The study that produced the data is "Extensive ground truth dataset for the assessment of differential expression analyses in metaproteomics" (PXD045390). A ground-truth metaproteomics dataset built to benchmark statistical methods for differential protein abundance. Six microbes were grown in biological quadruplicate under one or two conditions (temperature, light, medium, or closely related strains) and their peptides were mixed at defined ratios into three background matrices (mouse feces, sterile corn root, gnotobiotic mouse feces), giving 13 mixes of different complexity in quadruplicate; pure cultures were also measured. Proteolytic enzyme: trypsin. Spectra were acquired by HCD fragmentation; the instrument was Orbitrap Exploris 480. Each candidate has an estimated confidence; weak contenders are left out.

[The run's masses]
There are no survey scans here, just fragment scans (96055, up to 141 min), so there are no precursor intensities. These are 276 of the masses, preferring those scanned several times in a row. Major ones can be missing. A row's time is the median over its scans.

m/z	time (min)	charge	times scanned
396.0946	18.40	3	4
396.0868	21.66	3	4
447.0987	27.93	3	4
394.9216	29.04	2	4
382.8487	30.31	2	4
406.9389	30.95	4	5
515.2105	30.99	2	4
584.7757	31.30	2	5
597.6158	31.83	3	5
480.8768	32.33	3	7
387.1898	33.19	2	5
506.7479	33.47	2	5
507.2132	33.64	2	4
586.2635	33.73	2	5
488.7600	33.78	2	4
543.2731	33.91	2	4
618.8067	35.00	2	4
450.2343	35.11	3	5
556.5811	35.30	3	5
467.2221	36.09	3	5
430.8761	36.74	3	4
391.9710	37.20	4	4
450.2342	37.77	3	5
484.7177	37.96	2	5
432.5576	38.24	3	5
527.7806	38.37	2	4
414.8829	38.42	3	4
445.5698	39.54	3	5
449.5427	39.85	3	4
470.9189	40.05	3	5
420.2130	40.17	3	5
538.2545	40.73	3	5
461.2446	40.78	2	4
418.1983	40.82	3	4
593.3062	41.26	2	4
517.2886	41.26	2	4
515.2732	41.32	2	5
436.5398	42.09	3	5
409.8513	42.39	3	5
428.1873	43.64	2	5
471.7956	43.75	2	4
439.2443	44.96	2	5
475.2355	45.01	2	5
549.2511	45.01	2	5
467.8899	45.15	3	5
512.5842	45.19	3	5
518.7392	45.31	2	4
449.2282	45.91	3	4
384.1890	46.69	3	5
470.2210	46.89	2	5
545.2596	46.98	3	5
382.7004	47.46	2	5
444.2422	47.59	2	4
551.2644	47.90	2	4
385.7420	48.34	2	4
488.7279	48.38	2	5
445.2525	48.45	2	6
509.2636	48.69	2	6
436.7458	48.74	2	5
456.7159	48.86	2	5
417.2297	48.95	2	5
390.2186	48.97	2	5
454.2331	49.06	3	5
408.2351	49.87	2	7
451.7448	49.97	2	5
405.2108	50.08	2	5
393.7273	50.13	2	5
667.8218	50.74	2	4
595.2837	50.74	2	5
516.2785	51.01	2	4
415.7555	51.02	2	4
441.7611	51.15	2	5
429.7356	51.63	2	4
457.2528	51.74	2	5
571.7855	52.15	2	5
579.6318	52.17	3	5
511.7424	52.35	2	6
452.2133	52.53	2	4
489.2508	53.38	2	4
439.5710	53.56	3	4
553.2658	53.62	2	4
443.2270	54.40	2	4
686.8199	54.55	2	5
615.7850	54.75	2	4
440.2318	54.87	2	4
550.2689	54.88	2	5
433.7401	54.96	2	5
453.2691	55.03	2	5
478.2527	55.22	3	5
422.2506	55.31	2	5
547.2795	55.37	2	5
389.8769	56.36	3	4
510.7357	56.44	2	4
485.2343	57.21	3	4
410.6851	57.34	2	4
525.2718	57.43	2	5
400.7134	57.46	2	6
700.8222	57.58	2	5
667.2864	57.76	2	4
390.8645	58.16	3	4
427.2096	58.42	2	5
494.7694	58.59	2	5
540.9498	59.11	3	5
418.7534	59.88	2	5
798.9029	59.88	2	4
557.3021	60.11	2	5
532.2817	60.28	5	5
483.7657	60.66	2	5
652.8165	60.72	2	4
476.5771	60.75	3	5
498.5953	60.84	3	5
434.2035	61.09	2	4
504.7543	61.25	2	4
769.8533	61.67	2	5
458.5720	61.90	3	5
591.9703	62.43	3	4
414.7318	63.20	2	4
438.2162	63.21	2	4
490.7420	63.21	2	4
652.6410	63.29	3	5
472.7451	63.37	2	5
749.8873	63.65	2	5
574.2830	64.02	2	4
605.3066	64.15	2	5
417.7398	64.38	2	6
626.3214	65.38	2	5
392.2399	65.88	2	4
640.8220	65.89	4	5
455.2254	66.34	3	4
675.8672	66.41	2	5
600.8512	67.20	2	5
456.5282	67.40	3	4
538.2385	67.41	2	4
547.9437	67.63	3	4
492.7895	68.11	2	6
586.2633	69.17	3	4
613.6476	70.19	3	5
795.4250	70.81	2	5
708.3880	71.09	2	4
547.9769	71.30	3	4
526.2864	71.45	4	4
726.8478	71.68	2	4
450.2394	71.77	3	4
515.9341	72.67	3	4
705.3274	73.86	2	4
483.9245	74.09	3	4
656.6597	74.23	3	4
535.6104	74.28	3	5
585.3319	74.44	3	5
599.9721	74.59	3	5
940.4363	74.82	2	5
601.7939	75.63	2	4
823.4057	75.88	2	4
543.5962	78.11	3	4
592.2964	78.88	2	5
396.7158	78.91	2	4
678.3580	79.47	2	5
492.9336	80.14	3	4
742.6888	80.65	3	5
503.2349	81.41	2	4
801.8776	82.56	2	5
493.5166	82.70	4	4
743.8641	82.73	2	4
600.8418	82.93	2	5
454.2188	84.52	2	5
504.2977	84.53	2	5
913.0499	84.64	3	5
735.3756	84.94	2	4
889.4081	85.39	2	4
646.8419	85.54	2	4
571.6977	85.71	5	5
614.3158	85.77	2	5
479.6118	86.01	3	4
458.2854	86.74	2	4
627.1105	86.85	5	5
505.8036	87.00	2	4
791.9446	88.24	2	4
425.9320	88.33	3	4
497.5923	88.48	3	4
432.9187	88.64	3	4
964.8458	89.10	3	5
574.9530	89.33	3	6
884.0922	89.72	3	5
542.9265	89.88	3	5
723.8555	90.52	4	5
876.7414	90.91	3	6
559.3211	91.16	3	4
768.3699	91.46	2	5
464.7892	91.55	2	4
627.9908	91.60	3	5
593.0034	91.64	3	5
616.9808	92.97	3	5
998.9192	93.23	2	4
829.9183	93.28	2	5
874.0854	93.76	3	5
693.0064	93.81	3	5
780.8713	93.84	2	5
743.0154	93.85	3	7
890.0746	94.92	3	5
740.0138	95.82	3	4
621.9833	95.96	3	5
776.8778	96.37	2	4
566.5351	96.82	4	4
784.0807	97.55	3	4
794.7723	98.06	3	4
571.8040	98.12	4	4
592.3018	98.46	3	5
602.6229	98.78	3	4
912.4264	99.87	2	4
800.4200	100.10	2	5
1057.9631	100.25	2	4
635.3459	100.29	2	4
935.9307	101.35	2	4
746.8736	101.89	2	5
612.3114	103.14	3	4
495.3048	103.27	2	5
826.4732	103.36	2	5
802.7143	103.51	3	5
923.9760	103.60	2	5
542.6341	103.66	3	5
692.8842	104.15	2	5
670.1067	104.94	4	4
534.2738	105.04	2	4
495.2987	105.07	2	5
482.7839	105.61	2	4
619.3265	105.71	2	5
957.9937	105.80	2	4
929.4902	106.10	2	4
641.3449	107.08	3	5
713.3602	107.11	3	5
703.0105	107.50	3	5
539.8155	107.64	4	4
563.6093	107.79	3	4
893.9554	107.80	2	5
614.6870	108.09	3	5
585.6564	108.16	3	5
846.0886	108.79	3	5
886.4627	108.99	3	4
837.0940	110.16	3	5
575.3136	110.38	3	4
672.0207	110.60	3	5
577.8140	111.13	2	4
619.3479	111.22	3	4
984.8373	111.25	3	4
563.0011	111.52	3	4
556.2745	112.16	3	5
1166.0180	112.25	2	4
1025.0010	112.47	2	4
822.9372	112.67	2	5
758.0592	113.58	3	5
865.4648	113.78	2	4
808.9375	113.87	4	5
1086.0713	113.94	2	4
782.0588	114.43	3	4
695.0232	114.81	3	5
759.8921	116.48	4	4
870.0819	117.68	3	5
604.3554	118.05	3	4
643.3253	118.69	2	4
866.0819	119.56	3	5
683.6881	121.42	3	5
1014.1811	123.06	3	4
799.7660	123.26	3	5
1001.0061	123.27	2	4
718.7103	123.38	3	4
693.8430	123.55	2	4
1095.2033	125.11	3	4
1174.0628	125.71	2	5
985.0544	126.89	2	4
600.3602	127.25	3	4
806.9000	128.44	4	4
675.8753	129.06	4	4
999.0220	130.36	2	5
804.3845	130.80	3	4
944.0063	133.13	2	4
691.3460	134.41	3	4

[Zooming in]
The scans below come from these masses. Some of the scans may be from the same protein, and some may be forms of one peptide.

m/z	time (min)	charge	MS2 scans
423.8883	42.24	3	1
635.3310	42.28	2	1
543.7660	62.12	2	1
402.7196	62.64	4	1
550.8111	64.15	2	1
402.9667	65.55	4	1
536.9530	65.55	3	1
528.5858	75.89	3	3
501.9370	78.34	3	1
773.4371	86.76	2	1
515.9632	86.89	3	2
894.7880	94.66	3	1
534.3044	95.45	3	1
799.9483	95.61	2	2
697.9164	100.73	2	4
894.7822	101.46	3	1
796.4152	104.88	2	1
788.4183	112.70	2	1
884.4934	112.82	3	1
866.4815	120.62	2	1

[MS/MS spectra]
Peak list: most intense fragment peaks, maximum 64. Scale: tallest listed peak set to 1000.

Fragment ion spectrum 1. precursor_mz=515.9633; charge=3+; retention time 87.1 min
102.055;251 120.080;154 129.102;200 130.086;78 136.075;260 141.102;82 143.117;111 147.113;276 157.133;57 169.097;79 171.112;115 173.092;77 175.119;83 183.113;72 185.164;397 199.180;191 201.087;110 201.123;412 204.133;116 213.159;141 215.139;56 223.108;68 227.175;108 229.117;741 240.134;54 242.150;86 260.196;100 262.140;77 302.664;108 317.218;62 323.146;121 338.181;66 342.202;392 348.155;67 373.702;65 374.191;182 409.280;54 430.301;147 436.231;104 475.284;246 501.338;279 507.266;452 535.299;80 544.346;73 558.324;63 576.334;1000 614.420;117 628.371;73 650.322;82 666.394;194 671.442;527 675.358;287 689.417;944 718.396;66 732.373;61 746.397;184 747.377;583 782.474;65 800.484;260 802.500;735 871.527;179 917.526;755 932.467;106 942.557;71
Proposed peptide: GHQLAPAAEGIAGLLK
Match confidence: near certain, 99%
Marked peaks:
| m/z | ion |
|---|---|
| 102.055 | imm E |
| 129.102 | y1-18 |
| 130.086 | y1-17 |
| 147.113 | y1 |
| 240.134 | APA internal |
| 242.150 | GIA internal |
| 260.196 | y2 |
| 302.664 | b6^2+ |
| 323.146 | b3 |
| 338.181 | b7^2+ |
| 373.702 | b8^2+ |
| 430.301 | y4 |
| 436.231 | b4 |
| 501.338 | y5 |
| 507.266 | b5 |
| 614.420 | y6 |
| 671.442 | y7 |
| 675.358 | b7 |
| 718.396 | a8 |
| 746.397 | b8 |
| 782.474 | y8-18 |
| 800.484 | y8 |
| 871.527 | y9 |
| 932.467 | b10 |
| 942.557 | y10 |
Looks chimeric with: IDIITGTLGK (2+, m/z 515.81): y2 204.133, b2 229.117, y3 317.218, b3 342.202, y5 475.284, y6 576.334, y7 689.417, y8 802.500, y9 917.526

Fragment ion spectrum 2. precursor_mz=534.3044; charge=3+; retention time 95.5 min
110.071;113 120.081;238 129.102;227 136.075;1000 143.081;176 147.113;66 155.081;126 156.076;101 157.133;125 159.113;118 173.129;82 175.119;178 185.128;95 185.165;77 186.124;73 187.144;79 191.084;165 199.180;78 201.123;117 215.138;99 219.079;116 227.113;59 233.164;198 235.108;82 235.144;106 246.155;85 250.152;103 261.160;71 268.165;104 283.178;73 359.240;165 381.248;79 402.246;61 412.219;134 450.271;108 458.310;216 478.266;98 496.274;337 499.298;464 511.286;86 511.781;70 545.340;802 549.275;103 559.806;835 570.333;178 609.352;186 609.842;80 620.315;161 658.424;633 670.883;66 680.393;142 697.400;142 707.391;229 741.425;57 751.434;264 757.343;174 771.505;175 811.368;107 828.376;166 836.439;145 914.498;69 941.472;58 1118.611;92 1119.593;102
Proposed peptide: LASQAGNDAIISVIAR isolated at M+2
Match confidence: near certain, 99%
Marked peaks:
| m/z | ion |
|---|---|
| 157.133 | a2 |
| 175.119 | y1 |
| 185.128 | b2 |
| 246.155 | y2 |
| 359.240 | y3 |
| 458.310 | y4 |
| 545.340 | y5 |
| 658.424 | y6 |
| 757.343 | b8 |
| 771.505 | y7 |
| 828.376 | b9 |
| 941.472 | b10 |

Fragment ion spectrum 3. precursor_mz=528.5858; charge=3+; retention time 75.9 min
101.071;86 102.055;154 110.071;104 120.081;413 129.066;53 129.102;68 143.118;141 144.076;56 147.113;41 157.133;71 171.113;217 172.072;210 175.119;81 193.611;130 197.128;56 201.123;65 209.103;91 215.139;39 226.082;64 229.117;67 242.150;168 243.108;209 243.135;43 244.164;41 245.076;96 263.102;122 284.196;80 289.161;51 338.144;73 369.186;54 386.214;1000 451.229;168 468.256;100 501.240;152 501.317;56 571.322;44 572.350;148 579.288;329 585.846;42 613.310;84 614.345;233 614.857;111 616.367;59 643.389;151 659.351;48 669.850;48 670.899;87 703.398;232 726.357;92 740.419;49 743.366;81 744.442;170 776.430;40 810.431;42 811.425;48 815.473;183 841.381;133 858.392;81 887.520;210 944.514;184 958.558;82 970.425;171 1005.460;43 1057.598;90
Proposed peptide: HAELQFDELDPGGR
Match confidence: near certain, 99%
Marked peaks:
| m/z | ion |
|---|---|
| 101.071 | imm Q |
| 102.055 | imm E |
| 110.071 | imm H |
| 120.081 | imm F |
| 175.119 | y1 |
| 193.611 | y4^2+ |
| 201.123 | LD-28 internal |
| 209.103 | b2 |
| 215.139 | EL-28 internal |
| 229.117 | LD internal |
| 242.150 | LQ internal |
| 243.135 | EL internal |
| 245.076 | DE internal |
| 263.102 | FD internal |
| 289.161 | y3 |
| 338.144 | b3 |
| 369.186 | y4-17 |
| 386.214 | y4 |
| 451.229 | b4 |
| 501.240 | y5 |
| 579.288 | b5 |
| 726.357 | b6 |
| 743.366 | y7 |
| 841.381 | b7 |
| 858.392 | y8 |
| 970.425 | b8 |
| 1005.460 | y9 |
Looks chimeric with: NGALGIIEATAATRPK (3+, m/z 528.30): y1 147.113, b2 172.072, b3 243.108, y2 244.164, y4 501.317, y5 572.350, y6 643.389, y8 815.473, y9 944.514, y10 1057.598

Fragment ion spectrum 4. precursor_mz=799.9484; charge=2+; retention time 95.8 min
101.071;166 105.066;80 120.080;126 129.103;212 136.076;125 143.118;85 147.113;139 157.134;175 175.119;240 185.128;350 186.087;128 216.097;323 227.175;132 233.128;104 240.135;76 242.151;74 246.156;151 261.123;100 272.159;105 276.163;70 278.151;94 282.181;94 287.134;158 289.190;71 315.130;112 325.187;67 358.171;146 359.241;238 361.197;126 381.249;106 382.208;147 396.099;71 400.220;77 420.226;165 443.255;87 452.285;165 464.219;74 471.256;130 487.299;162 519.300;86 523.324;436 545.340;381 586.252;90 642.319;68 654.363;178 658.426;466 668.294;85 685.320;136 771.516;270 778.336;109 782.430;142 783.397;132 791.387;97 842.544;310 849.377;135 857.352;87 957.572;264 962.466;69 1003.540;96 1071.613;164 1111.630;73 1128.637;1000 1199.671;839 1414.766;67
Proposed peptide: LASQAGNDAIISVIAR
Match confidence: near certain, 99%
Marked peaks:
| m/z | ion |
|---|---|
| 101.071 | imm Q |
| 157.134 | a2 |
| 175.119 | y1 |
| 185.128 | b2 |
| 216.097 | SQ internal |
| 227.175 | II internal |
| 246.156 | y2 |
| 272.159 | b3 |
| 287.134 | ASQ internal |
| 358.171 | ASQA internal |
| 359.241 | y3 |
| 382.208 | b4-18 |
| 400.220 | b4 |
| 471.256 | b5 |
| 545.340 | y5 |
| 642.319 | b7 |
| 658.426 | y6 |
| 842.544 | y8 |
| 957.572 | y9 |
| 1071.613 | y10 |
| 1128.637 | y11 |
| 1199.671 | y12 |
| 1414.766 | y14 |

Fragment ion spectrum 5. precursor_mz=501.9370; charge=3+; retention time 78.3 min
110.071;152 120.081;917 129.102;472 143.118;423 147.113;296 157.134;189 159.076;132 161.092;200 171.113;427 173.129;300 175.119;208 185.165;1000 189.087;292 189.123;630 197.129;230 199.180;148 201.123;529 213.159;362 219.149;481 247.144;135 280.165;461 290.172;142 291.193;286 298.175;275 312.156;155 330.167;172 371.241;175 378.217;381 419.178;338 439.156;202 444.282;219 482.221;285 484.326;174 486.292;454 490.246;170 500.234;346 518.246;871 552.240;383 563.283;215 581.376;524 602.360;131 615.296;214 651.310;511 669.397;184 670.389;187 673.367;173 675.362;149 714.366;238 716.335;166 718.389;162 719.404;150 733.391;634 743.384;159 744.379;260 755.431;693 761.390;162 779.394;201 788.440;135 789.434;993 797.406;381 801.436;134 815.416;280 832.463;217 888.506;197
Proposed peptide: unidentified
A peptide near this m/z would explain some peaks: TSTEVPVTVA (2+, m/z 502.27): b2 189.087, y2 189.123, y3 290.172, b4 419.178, y5 486.292, b5 518.246, b6 615.296, b7 714.366, b8 815.416

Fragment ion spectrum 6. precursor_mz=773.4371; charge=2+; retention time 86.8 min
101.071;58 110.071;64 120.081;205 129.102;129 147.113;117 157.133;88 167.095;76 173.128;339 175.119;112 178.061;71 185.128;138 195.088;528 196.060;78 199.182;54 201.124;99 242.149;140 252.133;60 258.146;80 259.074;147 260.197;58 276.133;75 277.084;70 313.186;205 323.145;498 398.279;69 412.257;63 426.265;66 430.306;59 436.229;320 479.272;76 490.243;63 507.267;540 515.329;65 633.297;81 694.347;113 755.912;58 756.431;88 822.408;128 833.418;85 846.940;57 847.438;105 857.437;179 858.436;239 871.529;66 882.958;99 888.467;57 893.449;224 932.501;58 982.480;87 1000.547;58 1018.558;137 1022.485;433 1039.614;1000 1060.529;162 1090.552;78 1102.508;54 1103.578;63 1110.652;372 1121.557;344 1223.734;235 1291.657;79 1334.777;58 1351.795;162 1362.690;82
Same neutral mass as scan 1, in a different charge state and at about the same time. The peaks in common include that scan's b3, b4, b5, y1, y2, y4 and y9.
Proposed peptide: GHQLAPAAEGIAGLLK
Match confidence: near certain, 99%
Marked peaks:
| m/z | ion |
|---|---|
| 101.071 | imm Q |
| 110.071 | imm H |
| 129.102 | y1-18 |
| 147.113 | y1 |
| 167.095 | a2 |
| 195.088 | b2 |
| 242.149 | QL internal |
| 260.197 | y2 |
| 323.145 | b3 |
| 430.306 | y4 |
| 436.229 | b4 |
| 479.272 | a5 |
| 490.243 | b5-17 |
| 507.267 | b5 |
| 871.529 | y9 |
| 1039.614 | y11 |
| 1110.652 | y12 |
| 1223.734 | y13 |
| 1334.777 | y14-17 |
| 1351.795 | y14 |
Looks chimeric with: IAAGLVEAQSGEVFR (2+, m/z 773.92): y1 175.119, b2 185.128, b4 313.186, y6 694.347, y7 822.408, y8 893.449, y9 1022.485, y10 1121.557, y12 1291.657

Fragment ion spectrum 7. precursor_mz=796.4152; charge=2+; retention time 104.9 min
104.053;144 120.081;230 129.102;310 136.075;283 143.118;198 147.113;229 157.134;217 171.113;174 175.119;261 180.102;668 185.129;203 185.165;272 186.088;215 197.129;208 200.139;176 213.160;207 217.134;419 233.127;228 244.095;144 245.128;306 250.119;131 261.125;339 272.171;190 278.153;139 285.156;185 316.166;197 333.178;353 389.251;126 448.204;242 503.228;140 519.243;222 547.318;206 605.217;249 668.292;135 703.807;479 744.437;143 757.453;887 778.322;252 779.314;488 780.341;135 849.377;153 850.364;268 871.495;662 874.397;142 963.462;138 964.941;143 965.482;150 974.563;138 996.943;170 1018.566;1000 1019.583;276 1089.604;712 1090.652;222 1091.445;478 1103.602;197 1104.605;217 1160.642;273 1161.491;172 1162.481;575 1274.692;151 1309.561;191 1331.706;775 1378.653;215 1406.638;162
Proposed peptide: LM[+15.9949]GNAAFNPISALTR
Match confidence: near certain, 99%
Marked peaks:
| m/z | ion |
|---|---|
| 104.053 | imm M |
| 120.081 | imm F |
| 175.119 | y1 |
| 197.129 | b2-64 |
| 261.125 | b2 |
| 389.251 | y3 |
| 503.228 | b5 |
| 547.318 | y5 |
| 757.453 | y7 |
| 871.495 | y8 |
| 1018.566 | y9 |
| 1089.604 | y10 |
| 1160.642 | y11 |
| 1274.692 | y12 |
| 1331.706 | y13 |

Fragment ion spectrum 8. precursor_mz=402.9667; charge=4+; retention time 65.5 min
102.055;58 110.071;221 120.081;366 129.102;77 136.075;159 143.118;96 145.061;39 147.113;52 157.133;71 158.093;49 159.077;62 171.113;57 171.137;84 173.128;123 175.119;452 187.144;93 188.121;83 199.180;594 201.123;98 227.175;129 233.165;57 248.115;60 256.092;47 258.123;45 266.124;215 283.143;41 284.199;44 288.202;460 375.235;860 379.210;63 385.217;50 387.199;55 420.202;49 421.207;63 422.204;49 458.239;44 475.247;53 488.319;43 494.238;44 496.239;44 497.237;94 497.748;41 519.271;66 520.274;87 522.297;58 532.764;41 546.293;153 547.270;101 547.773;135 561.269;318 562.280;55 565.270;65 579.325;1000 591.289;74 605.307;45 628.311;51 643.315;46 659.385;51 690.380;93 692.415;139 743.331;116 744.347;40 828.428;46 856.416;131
Proposed peptide: GAHLDAIRDN[+0.9840]GLSLR
Match confidence: very likely, 90%
Marked peaks:
| m/z | ion |
|---|---|
| 110.071 | imm H |
| 158.093 | y1-17 |
| 175.119 | y1 |
| 188.121 | y3^2+ |
| 248.115 | b3-18 |
| 266.124 | b3 |
| 283.143 | b6^2+ |
| 288.202 | y2 |
| 375.235 | y3 |
| 379.210 | b4 |
| 385.217 | IRD internal |
| 475.247 | b9^2+ |
| 488.319 | y4 |
| 494.238 | b5 |
| 532.764 | b10^2+ |
| 547.270 | b6-18 |
| 561.269 | b11^2+ |
| 565.270 | b6 |

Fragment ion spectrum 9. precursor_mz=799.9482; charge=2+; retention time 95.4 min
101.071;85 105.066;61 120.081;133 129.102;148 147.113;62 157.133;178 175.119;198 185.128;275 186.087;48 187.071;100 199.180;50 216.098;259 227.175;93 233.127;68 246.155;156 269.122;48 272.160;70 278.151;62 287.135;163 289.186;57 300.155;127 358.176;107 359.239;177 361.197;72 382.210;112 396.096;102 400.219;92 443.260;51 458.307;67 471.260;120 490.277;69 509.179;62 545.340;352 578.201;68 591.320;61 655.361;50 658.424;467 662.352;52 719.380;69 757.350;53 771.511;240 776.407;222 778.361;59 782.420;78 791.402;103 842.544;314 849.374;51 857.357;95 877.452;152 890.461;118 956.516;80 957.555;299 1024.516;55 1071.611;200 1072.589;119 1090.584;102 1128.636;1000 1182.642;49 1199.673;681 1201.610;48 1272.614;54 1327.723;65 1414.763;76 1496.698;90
Same precursor as scan 4 and at about the same time. The peaks in common include scan 4's y3, y5, y6, y8, y10, y11, y12 and y14.
Proposed peptide: LASQAGNDAIISVIAR
Match confidence: near certain, 99%
Marked peaks:
| m/z | ion |
|---|---|
| 101.071 | imm Q |
| 157.133 | a2 |
| 175.119 | y1 |
| 185.128 | b2 |
| 187.071 | DA internal |
| 199.180 | II-28 internal |
| 216.098 | SQ internal |
| 227.175 | II internal |
| 246.155 | y2 |
| 269.122 | ASQ-18 internal |
| 272.160 | b3 |
| 287.135 | ASQ internal |
| 300.155 | DAI internal |
| 359.239 | y3 |
| 382.210 | b4-18 |
| 400.219 | b4 |
| 443.260 | a5 |
| 458.307 | y4 |
| 471.260 | b5 |
| 545.340 | y5 |
| 655.361 | y13-18^2+ |
| 658.424 | y6 |
| 757.350 | b8 |
| 771.511 | y7 |
| 842.544 | y8 |
| 1071.611 | y10 |
| 1128.636 | y11 |
| 1182.642 | y12-17 |
| 1199.673 | y12 |
| 1327.723 | y13 |
| 1414.763 | y14 |

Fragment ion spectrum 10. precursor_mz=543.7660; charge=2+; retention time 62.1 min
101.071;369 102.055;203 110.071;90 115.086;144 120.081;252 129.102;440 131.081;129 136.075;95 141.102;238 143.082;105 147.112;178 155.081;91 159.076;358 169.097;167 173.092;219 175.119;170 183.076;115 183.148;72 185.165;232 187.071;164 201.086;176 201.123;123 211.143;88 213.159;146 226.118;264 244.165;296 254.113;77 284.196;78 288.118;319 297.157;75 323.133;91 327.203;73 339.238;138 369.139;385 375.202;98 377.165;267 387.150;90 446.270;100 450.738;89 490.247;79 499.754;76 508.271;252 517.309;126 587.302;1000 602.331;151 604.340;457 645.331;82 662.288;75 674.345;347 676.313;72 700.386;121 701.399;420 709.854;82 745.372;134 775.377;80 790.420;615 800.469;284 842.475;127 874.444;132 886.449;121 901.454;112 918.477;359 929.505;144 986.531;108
Proposed peptide: EAADIPLKDD
Match confidence: very likely, 90%
Marked peaks:
| m/z | ion |
|---|---|
| 102.055 | a1 |
| 173.092 | a2 |
| 183.076 | b2-18 |
| 201.086 | b2 |
| 254.113 | b3-18 |
| 339.238 | PLK internal |
| 369.139 | b4-18 |
| 377.165 | y3 |
| 387.150 | b4 |
| 490.247 | y4 |
| 587.302 | y5 |
| 700.386 | y6 |
| 886.449 | y8 |
Looks chimeric with: TGEVVQVMPK (2+, m/z 544.29): y1 147.112, b2 159.076, y2 244.165, b3 288.118, y3 375.202, y5 602.331, y6 701.399, y7 800.469, y8 929.505, y9 986.531

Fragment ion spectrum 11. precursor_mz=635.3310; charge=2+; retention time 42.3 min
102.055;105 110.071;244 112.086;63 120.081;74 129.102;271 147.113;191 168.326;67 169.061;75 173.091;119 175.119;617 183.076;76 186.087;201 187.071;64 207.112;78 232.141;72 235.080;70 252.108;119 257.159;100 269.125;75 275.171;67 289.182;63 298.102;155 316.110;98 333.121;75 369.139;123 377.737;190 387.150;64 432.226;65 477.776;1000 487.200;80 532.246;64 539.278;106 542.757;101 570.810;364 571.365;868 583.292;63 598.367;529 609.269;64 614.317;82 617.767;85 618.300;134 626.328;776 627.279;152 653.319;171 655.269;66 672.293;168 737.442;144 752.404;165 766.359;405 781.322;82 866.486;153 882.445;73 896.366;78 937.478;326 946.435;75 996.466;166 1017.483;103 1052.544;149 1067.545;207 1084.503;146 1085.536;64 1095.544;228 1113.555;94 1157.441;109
Proposed peptide: EADAERPLNVR
Match confidence: near certain, 99%
Marked peaks:
| m/z | ion |
|---|---|
| 102.055 | a1 |
| 112.086 | imm R-17 |
| 173.091 | a2 |
| 175.119 | y1 |
| 183.076 | b2-18 |
| 187.071 | AD internal |
| 257.159 | y2-17 |
| 298.102 | b3-18 |
| 316.110 | b3 |
| 369.139 | b4-18 |
| 377.737 | y6^2+ |
| 387.150 | b4 |
| 477.776 | y8^2+ |
| 570.810 | y10^2+ |
| 598.367 | y5 |
| 626.328 | prec-18^2+ |
| 655.269 | b6-17 |
| 672.293 | b6 |
| 737.442 | y6-17 |
| 866.486 | y7-17 |
| 996.466 | b9 |
| 1052.544 | y9-17 |
| 1067.545 | a10 |
| 1095.544 | b10 |

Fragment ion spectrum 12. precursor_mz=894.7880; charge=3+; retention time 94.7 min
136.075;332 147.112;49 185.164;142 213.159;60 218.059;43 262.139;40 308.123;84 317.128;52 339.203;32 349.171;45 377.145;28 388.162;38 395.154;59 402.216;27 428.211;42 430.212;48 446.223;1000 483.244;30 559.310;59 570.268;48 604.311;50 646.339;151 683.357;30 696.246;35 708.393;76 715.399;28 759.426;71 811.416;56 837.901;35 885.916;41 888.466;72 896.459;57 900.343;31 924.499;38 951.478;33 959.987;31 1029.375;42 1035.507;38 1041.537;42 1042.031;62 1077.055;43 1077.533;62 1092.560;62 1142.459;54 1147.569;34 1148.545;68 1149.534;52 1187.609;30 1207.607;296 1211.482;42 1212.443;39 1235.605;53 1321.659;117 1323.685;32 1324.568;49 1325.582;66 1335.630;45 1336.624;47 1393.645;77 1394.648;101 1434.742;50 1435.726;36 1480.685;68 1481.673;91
Proposed peptide: VIGC[+57.0215]VAYQGAEVINPGEIQLSHNGR isolated at M+1
Match confidence: near certain, 99%
Marked peaks:
| m/z | ion |
|---|---|
| 136.075 | imm Y |
| 185.164 | a2 |
| 213.159 | b2 |
| 317.128 | GC[+57.0215]V internal |
| 388.162 | GC[+57.0215]VA internal |
| 402.216 | a4 |
| 428.211 | GEIQ internal |
| 430.212 | b4 |
| 483.244 | y4 |
| 570.268 | y5 |
| 604.311 | y11^2+ |
| 683.357 | y6 |
| 811.416 | y7 |
| 924.499 | y8 |
| 951.478 | y18-17^2+ |
| 959.987 | y18^2+ |
| 1041.537 | y19^2+ |
| 1042.031 | y19^2+ iso1 |
| 1077.055 | y20^2+ |
| 1092.560 | y10-18 |
| 1148.545 | b11 |
| 1207.607 | y11 |
| 1321.659 | y12 |
| 1434.742 | y13 |

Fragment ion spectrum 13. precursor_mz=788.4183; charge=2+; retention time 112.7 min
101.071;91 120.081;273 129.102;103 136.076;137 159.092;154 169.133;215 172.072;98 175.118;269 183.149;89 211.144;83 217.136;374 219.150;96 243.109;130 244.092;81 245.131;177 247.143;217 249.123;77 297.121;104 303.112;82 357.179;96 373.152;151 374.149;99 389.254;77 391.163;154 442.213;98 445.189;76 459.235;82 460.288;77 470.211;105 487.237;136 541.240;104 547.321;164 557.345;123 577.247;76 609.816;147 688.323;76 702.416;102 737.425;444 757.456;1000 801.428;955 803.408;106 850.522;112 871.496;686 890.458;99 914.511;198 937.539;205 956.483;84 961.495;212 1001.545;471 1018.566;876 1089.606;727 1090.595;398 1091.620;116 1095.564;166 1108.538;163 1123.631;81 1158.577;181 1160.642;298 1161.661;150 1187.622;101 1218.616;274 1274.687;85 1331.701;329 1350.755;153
Compared with scan 7, the neutral mass is about 15.99 Da lighter. Shared peaks include scan 7's y5, y7, y8, y9, y10, y11, y12 and y13. Shifted by that mass: that scan's b2 to 245.131, b5 to 487.237.
Proposed peptide: LMGNAAFNPISALTR
Match confidence: near certain, 99%
Marked peaks:
| m/z | ion |
|---|---|
| 120.081 | imm F |
| 172.072 | GN internal |
| 175.118 | y1 |
| 183.149 | PI-28 internal |
| 211.144 | PI internal |
| 217.136 | a2 |
| 243.109 | GNA internal |
| 245.131 | b2 |
| 303.112 | MGN internal |
| 374.149 | MGNA internal |
| 389.254 | y3 |
| 459.235 | a5 |
| 460.288 | y4 |
| 470.211 | b5-17 |
| 487.237 | b5 |
| 541.240 | b6-17 |
| 547.321 | y5 |
| 688.323 | b7-17 |
| 757.456 | y7 |
| 871.496 | y8 |
| 1001.545 | y9-17 |
| 1018.566 | y9 |
| 1089.606 | y10 |
| 1160.642 | y11 |
| 1274.687 | y12 |
| 1331.701 | y13 |
Looks chimeric with: EFNWSLPM[+15.9949]PTIAR (2+, m/z 789.39): b3 391.163, y7 801.428, y8 914.511, y10 1187.622

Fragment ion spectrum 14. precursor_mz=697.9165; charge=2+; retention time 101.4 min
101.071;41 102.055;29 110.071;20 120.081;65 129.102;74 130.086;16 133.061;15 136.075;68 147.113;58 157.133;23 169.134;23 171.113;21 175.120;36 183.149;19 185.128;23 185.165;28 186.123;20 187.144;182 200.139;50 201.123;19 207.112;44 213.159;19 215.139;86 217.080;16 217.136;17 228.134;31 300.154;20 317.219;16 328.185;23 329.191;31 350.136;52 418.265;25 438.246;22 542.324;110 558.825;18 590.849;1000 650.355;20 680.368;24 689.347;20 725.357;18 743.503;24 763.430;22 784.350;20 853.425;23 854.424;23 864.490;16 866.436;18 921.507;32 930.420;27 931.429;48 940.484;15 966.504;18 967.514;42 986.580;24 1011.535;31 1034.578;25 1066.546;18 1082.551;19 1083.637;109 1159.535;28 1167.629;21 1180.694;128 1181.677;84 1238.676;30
Proposed peptide: TLPPQDLVITGLK
Match confidence: near certain, 99%
Marked peaks:
| m/z | ion |
|---|---|
| 101.071 | imm Q |
| 129.102 | y1-18 |
| 130.086 | y1-17 |
| 147.113 | y1 |
| 171.113 | GL internal |
| 185.165 | LV-28 internal |
| 187.144 | a2 |
| 213.159 | LV internal |
| 215.139 | b2 |
| 317.219 | y3 |
| 328.185 | DLV internal |
| 418.265 | y4 |
| 542.324 | y10^2+ |
| 590.849 | y11^2+ |
| 650.355 | PPQDLV internal |
| 743.503 | y7 |
| 986.580 | y9 |
| 1083.637 | y10 |
| 1180.694 | y11 |

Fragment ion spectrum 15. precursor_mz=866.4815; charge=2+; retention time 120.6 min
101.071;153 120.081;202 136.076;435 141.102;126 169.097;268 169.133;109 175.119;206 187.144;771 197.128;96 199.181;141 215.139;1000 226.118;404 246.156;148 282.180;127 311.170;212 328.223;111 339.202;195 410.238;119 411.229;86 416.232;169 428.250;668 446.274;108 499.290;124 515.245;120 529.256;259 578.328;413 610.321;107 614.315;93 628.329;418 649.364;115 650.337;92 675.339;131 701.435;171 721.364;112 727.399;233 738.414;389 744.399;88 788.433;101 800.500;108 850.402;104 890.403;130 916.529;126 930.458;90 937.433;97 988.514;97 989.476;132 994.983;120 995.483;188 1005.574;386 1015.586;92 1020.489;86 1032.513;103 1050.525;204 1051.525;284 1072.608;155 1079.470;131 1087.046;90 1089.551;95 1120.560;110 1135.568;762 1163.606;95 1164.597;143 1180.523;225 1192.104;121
Proposed peptide: ALDSAAVVPAVPAAAPQLA
Match confidence: very likely, 90%
Marked peaks:
| m/z | ion |
|---|---|
| 101.071 | imm Q |
| 311.170 | PAAA internal |
| 339.202 | PQL internal |
| 410.238 | y4-18 |
| 428.250 | y4 |
| 499.290 | y5 |
| 529.256 | b6 |
| 610.321 | b7-18 |
| 628.329 | b7 |
| 727.399 | b8 |
| 738.414 | y8 |
| 1005.574 | y11 |

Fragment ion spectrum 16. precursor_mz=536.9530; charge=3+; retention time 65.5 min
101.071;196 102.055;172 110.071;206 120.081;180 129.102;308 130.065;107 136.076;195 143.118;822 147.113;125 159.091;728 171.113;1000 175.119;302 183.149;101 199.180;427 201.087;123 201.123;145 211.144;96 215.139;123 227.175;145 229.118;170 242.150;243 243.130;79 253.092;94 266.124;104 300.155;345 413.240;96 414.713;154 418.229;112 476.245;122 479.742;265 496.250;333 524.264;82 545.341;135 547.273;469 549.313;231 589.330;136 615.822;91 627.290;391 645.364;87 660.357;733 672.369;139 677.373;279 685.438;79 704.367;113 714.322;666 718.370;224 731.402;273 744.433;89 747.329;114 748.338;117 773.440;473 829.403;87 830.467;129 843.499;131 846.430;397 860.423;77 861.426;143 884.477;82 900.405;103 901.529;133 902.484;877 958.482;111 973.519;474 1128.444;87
Proposed peptide: GAHLDAIRDN[+0.9840]GLSLR
Match confidence: toss-up, 60%
Marked peaks:
| m/z | ion |
|---|---|
| 101.071 | a2 |
| 110.071 | imm H |
| 175.119 | y1 |
| 266.124 | b3 |
| 545.341 | y5 |
| 549.313 | y10-18^2+ |
| 615.822 | y11^2+ |
| 660.357 | y6 |
| 672.369 | y12^2+ |

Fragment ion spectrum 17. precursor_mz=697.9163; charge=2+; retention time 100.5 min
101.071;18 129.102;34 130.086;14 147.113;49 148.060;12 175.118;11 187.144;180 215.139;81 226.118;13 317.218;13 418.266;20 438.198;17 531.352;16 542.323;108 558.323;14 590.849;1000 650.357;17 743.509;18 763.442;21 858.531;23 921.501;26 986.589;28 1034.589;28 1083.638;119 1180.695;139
The same precursor as scan 14. Recurring here: scan 14's y3, y4, y7, y9, y10, y10^2+, y11 and y11^2+.
Proposed peptide: TLPPQDLVITGLK
Match confidence: near certain, 99%
Marked peaks:
| m/z | ion |
|---|---|
| 101.071 | imm Q |
| 129.102 | y1-18 |
| 130.086 | y1-17 |
| 147.113 | y1 |
| 187.144 | a2 |
| 215.139 | b2 |
| 226.118 | PQ internal |
| 317.218 | y3 |
| 418.266 | y4 |
| 438.198 | PPQD internal |
| 531.352 | y5 |
| 542.323 | y10^2+ |
| 590.849 | y11^2+ |
| 743.509 | y7 |
| 858.531 | y8 |
| 986.589 | y9 |
| 1083.638 | y10 |
| 1180.695 | y11 |

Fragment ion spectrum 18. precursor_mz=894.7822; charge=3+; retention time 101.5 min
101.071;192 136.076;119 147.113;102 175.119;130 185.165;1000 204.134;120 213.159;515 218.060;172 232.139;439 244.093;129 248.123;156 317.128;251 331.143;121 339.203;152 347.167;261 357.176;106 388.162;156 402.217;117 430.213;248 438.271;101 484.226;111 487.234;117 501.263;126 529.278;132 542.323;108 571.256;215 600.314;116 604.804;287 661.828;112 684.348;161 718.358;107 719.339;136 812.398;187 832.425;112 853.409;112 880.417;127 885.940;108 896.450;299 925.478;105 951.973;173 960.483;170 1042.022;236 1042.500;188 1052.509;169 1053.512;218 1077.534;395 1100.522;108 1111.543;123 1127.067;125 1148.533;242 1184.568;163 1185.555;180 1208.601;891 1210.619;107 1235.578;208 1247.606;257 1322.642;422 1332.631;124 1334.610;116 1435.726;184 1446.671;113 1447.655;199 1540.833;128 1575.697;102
Proposed peptide: VIGC[+57.0215]VAYQGAEVINPGEIQLSHN[+0.9840]GR
Match confidence: near certain, 99%
Marked peaks:
| m/z | ion |
|---|---|
| 101.071 | imm Q |
| 136.076 | imm Y |
| 175.119 | y1 |
| 185.165 | a2 |
| 213.159 | b2 |
| 218.060 | GC[+57.0215] internal |
| 232.139 | y2 |
| 317.128 | GC[+57.0215]V internal |
| 331.143 | IGC[+57.0215] internal |
| 347.167 | y3 |
| 357.176 | GAEV internal |
| 388.162 | GC[+57.0215]VA internal |
| 402.217 | a4 |
| 430.213 | b4 |
| 484.226 | y4 |
| 529.278 | b5 |
| 571.256 | y5 |
| 600.314 | b6 |
| 604.804 | y11^2+ |
| 661.828 | y12^2+ |
| 684.348 | y6 |
| 718.358 | y13^2+ |
| 812.398 | y7 |
| 832.425 | y15^2+ |
| 896.450 | y17^2+ |
| 925.478 | y8 |
| 951.973 | y18-17^2+ |
| 960.483 | y18^2+ |
| 1042.022 | y19^2+ |
| 1077.534 | y20^2+ |
| 1111.543 | y10 |
| 1127.067 | y21^2+ |
| 1148.533 | b11 |
| 1208.601 | y11 |
| 1235.578 | y23^2+ |
| 1247.606 | b12 |
| 1322.642 | y12 |
| 1435.726 | y13 |

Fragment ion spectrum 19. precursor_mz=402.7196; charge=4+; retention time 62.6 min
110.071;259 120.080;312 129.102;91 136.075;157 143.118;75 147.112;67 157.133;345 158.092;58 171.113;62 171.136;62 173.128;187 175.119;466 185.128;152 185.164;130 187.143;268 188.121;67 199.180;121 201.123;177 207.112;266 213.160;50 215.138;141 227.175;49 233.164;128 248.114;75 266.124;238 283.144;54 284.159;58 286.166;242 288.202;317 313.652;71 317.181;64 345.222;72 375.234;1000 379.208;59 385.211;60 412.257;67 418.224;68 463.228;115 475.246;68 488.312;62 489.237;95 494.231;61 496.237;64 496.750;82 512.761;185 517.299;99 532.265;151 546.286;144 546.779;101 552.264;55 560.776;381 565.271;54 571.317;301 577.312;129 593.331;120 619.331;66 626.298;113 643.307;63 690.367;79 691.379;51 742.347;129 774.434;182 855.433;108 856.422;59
Against scan 8, this peptide measures about 0.99 Da lighter. Shared peaks include scan 8's b5, b6, b9^2+, y1, y2, y3, y3^2+ and y4. Moved by the same mass, divided by the ion's charge: that scan's b10^2+ to 532.265, b11^2+ to 560.776.
Proposed peptide: GAHLDAIRDNGLSLR
Match confidence: near certain, 99%
Marked peaks:
| m/z | ion |
|---|---|
| 110.071 | imm H |
| 158.092 | y1-17 |
| 175.119 | y1 |
| 188.121 | y3^2+ |
| 248.114 | b3-18 |
| 266.124 | b3 |
| 288.202 | y2 |
| 375.234 | y3 |
| 379.208 | b4 |
| 475.246 | b9^2+ |
| 488.312 | y4 |
| 494.231 | b5 |
| 532.265 | b10^2+ |
| 552.264 | b11-17^2+ |
| 560.776 | b11^2+ |
| 565.271 | b6 |

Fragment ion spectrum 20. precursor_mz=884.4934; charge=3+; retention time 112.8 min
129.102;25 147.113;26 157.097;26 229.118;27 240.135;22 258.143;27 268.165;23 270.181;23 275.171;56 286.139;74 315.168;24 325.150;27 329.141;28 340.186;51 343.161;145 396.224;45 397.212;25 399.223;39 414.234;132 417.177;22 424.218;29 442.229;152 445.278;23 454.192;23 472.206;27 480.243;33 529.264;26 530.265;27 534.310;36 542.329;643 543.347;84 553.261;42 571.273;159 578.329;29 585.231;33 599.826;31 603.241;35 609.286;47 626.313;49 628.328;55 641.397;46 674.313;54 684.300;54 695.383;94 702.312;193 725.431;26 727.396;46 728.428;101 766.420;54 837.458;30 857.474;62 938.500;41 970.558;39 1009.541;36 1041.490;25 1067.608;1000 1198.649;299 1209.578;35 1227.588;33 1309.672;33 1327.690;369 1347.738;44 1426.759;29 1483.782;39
Compared with scan 15, this peptide measures about 919.51 Da heavier. Shared peaks include scan 15's b6, b7 and b8. Shifted by that mass: scan 15's y4 to 1347.738 (y14 here).
Proposed peptide: ALDSAAVVPAVPAAAPQLATAAPASPAPR
Match confidence: very likely, 90%
Marked peaks:
| m/z | ion |
|---|---|
| 529.264 | b6 |
| 628.328 | b7 |
| 695.383 | y7 |
| 727.396 | b8 |
| 766.420 | y8 |
| 837.458 | y9 |
| 938.500 | y10 |
| 1009.541 | y11 |
| 1347.738 | y14 |
Looks chimeric with: GDLGVEMPLESVPGIQK (2+, m/z 884.96): y1 147.113, y2 275.171, b3 286.139, b4 343.161, b5 442.229, y4 445.278, y5 542.329, b6 571.273, y6 641.397, b7 702.312, y7 728.428, y8 857.474, y9 970.558, b10 1041.490, y10 1067.608, y11 1198.649, b12 1227.588, y12 1327.690, y13 1426.759, y14 1483.782

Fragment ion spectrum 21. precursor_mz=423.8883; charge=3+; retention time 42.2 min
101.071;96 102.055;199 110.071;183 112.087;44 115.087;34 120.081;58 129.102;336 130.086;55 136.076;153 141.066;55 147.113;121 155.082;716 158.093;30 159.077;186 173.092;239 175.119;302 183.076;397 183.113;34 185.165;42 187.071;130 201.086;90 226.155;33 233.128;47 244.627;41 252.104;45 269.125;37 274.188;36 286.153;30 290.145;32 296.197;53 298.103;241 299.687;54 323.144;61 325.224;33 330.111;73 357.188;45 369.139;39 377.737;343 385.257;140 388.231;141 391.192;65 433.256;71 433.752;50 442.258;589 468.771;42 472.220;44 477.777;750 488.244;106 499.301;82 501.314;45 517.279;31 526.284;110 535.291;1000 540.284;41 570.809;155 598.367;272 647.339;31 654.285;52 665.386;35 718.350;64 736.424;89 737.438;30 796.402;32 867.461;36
The same neutral mass as scan 11, in a different charge state and at about the same time. Recurring here: that scan's y1, y5, y6^2+, y8^2+ and y10^2+.
Proposed peptide: EADAERPLNVR
Match confidence: near certain, 99%
Marked peaks:
| m/z | ion |
|---|---|
| 102.055 | a1 |
| 112.087 | imm R-17 |
| 158.093 | y1-17 |
| 159.077 | AD-28 internal |
| 173.092 | a2 |
| 175.119 | y1 |
| 183.076 | b2-18 |
| 187.071 | AD internal |
| 201.086 | b2 |
| 274.188 | y2 |
| 286.153 | ER internal |
| 298.103 | b3-18 |
| 299.687 | y5^2+ |
| 357.188 | AER internal |
| 369.139 | b4-18 |
| 377.737 | y6^2+ |
| 388.231 | y3 |
| 433.256 | y7-18^2+ |
| 442.258 | y7^2+ |
| 468.771 | y8-18^2+ |
| 477.777 | y8^2+ |
| 501.314 | y4 |
| 526.284 | y9-18^2+ |
| 535.291 | y9^2+ |
| 570.809 | y10^2+ |
| 598.367 | y5 |
| 654.285 | b6-18 |
| 737.438 | y6-17 |

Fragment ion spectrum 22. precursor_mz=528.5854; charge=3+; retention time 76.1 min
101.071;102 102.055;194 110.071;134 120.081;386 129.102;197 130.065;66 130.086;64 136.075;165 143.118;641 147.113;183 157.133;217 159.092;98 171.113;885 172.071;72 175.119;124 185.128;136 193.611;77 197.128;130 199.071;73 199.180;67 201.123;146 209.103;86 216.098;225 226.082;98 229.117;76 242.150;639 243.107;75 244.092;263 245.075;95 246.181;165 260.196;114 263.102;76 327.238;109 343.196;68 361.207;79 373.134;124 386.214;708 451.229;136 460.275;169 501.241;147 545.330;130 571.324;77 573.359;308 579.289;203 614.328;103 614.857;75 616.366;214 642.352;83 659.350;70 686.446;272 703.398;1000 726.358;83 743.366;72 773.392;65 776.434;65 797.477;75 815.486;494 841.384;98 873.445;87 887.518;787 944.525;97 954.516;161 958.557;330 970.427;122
Same precursor as scan 3 and at about the same time. Shared peaks include scan 3's b6, b7, b8, y1, y4, y4^2+, y5 and y7.
Proposed peptide: HAELQFDELDPGGR
Match confidence: near certain, 99%
Marked peaks:
| m/z | ion |
|---|---|
| 101.071 | imm Q |
| 102.055 | imm E |
| 110.071 | imm H |
| 120.081 | imm F |
| 175.119 | y1 |
| 193.611 | y4^2+ |
| 209.103 | b2 |
| 386.214 | y4 |
| 451.229 | b4 |
| 501.241 | y5 |
| 579.289 | b5 |
| 614.328 | y6 |
| 726.358 | b6 |
| 743.366 | y7 |
| 841.384 | b7 |
| 970.427 | b8 |
Looks chimeric with: VAALSAAIDVK (2+, m/z 529.32): y1 147.113, b2 171.113, b3 242.150, y2 246.181, y3 361.207, y5 545.330, y6 616.366, y7 703.398, y9 887.518, y10 958.557

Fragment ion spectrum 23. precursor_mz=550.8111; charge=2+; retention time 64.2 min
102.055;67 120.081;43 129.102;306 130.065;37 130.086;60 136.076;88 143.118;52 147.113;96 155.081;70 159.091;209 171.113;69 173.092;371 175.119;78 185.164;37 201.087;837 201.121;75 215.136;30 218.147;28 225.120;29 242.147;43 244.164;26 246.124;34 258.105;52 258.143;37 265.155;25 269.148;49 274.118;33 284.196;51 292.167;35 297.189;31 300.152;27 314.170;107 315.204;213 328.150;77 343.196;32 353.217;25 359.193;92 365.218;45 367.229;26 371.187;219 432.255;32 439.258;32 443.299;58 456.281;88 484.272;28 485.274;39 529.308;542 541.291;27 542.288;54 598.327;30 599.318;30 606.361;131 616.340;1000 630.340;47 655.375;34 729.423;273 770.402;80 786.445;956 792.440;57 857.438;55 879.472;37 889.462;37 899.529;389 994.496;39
Proposed peptide: AELGISPGTVR isolated at M+1
Match confidence: very likely, 90%
Could also be: TASLRSPGGVR (long shot, 5%)
More than one peptide fits the precursor and some of the fragments.
Marked peaks for the first candidate:
| m/z | ion |
|---|---|
| 102.055 | imm E |
| 143.118 | LG-28 internal |
| 155.081 | PG internal |
| 171.113 | LG internal |
| 173.092 | a2 |
| 175.119 | y1 |
| 201.087 | b2 |
| 258.143 | GIS internal |
| 265.155 | y5^2+ |
| 284.196 | LGI internal |
| 300.152 | ELG internal |
| 314.170 | b3 |
| 365.218 | y7^2+ |
| 432.255 | y4 |
| 456.281 | a5 |
| 484.272 | b5 |
| 529.308 | y5 |
| 598.327 | y6-18 |
| 599.318 | y6-17 |
| 616.340 | y6 |
| 729.423 | y7 |
| 786.445 | y8 |
| 899.529 | y9 |
Looks chimeric with: KLQDGLDSWYKPAK (3+, m/z 550.29): y1 147.113, y3 315.204, y4 443.299, b4 485.274, b5 542.288, y5 606.361, b6 655.375, b7 770.402, y6 792.440, b8 857.438, y7 879.472, y8 994.496

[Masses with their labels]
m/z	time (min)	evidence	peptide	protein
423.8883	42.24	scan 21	EADAERPLNVR	2-dehydropantoate 2-reductase (Q1MIA2)
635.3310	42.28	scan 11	EADAERPLNVR	2-dehydropantoate 2-reductase (Q1MIA2)
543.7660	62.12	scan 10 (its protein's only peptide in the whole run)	EAADIPLKDD	fixQ2 (rests on one peptide)
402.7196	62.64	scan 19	GAHLDAIRDNGLSLR	2-dehydropantoate 2-reductase (Q1MIA2)
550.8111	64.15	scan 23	AELGISPGTVR isolated at M+1	metZ
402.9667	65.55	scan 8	GAHLDAIRDN[+0.9840]GLSLR	2-dehydropantoate 2-reductase (Q1MIA2)
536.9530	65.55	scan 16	GAHLDAIRDN[+0.9840]GLSLR (uncertain)	2-dehydropantoate 2-reductase (Q1MIA2), if the peptide is right
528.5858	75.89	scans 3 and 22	HAELQFDELDPGGR	2-dehydropantoate 2-reductase (Q1MIA2)
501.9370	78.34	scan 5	unassigned	-
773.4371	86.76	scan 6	GHQLAPAAEGIAGLLK	2-dehydropantoate 2-reductase (Q1MIA2)
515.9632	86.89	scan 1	GHQLAPAAEGIAGLLK	2-dehydropantoate 2-reductase (Q1MIA2)
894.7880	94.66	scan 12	VIGC[+57.0215]VAYQGAEVINPGEIQLSHNGR isolated at M+1	2-dehydropantoate 2-reductase (Q1MIA2)
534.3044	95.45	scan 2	LASQAGNDAIISVIAR isolated at M+2	2-dehydropantoate 2-reductase (Q1MIA2)
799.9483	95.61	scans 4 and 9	LASQAGNDAIISVIAR	2-dehydropantoate 2-reductase (Q1MIA2)
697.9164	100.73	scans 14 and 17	TLPPQDLVITGLK	2-dehydropantoate 2-reductase (Q1MIA2)
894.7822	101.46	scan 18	VIGC[+57.0215]VAYQGAEVINPGEIQLSHN[+0.9840]GR	2-dehydropantoate 2-reductase (Q1MIA2)
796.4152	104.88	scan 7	LM[+15.9949]GNAAFNPISALTR	2-dehydropantoate 2-reductase (Q1MIA2)
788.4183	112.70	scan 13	LMGNAAFNPISALTR	2-dehydropantoate 2-reductase (Q1MIA2)
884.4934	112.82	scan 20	ALDSAAVVPAVPAAAPQLATAAPASPAPR	Conserved hypothetical exported protein (Q1MHH1)
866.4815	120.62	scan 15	ALDSAAVVPAVPAAAPQLA	Conserved hypothetical exported protein (Q1MHH1)

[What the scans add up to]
- Scans 1, 2, 3, 4, 6, 7, 8, 9, 11, 12, 13, 14, 17, 18, 19, 21 and 22: 8 peptides of 2-dehydropantoate 2-reductase (RL1813, Q1MIA2, Rhizobium johnstonii). These scans cover residues 22-63, 72-100, 125-138, 148-172 and 214-228 of its 333 residues. Scan 16 may belong here too.
- Scans 15 and 20: 2 peptides of Conserved hypothetical exported protein (RL2100, Q1MHH1, Rhizobium johnstonii). These scans cover residues 32-60 of its 355 residues.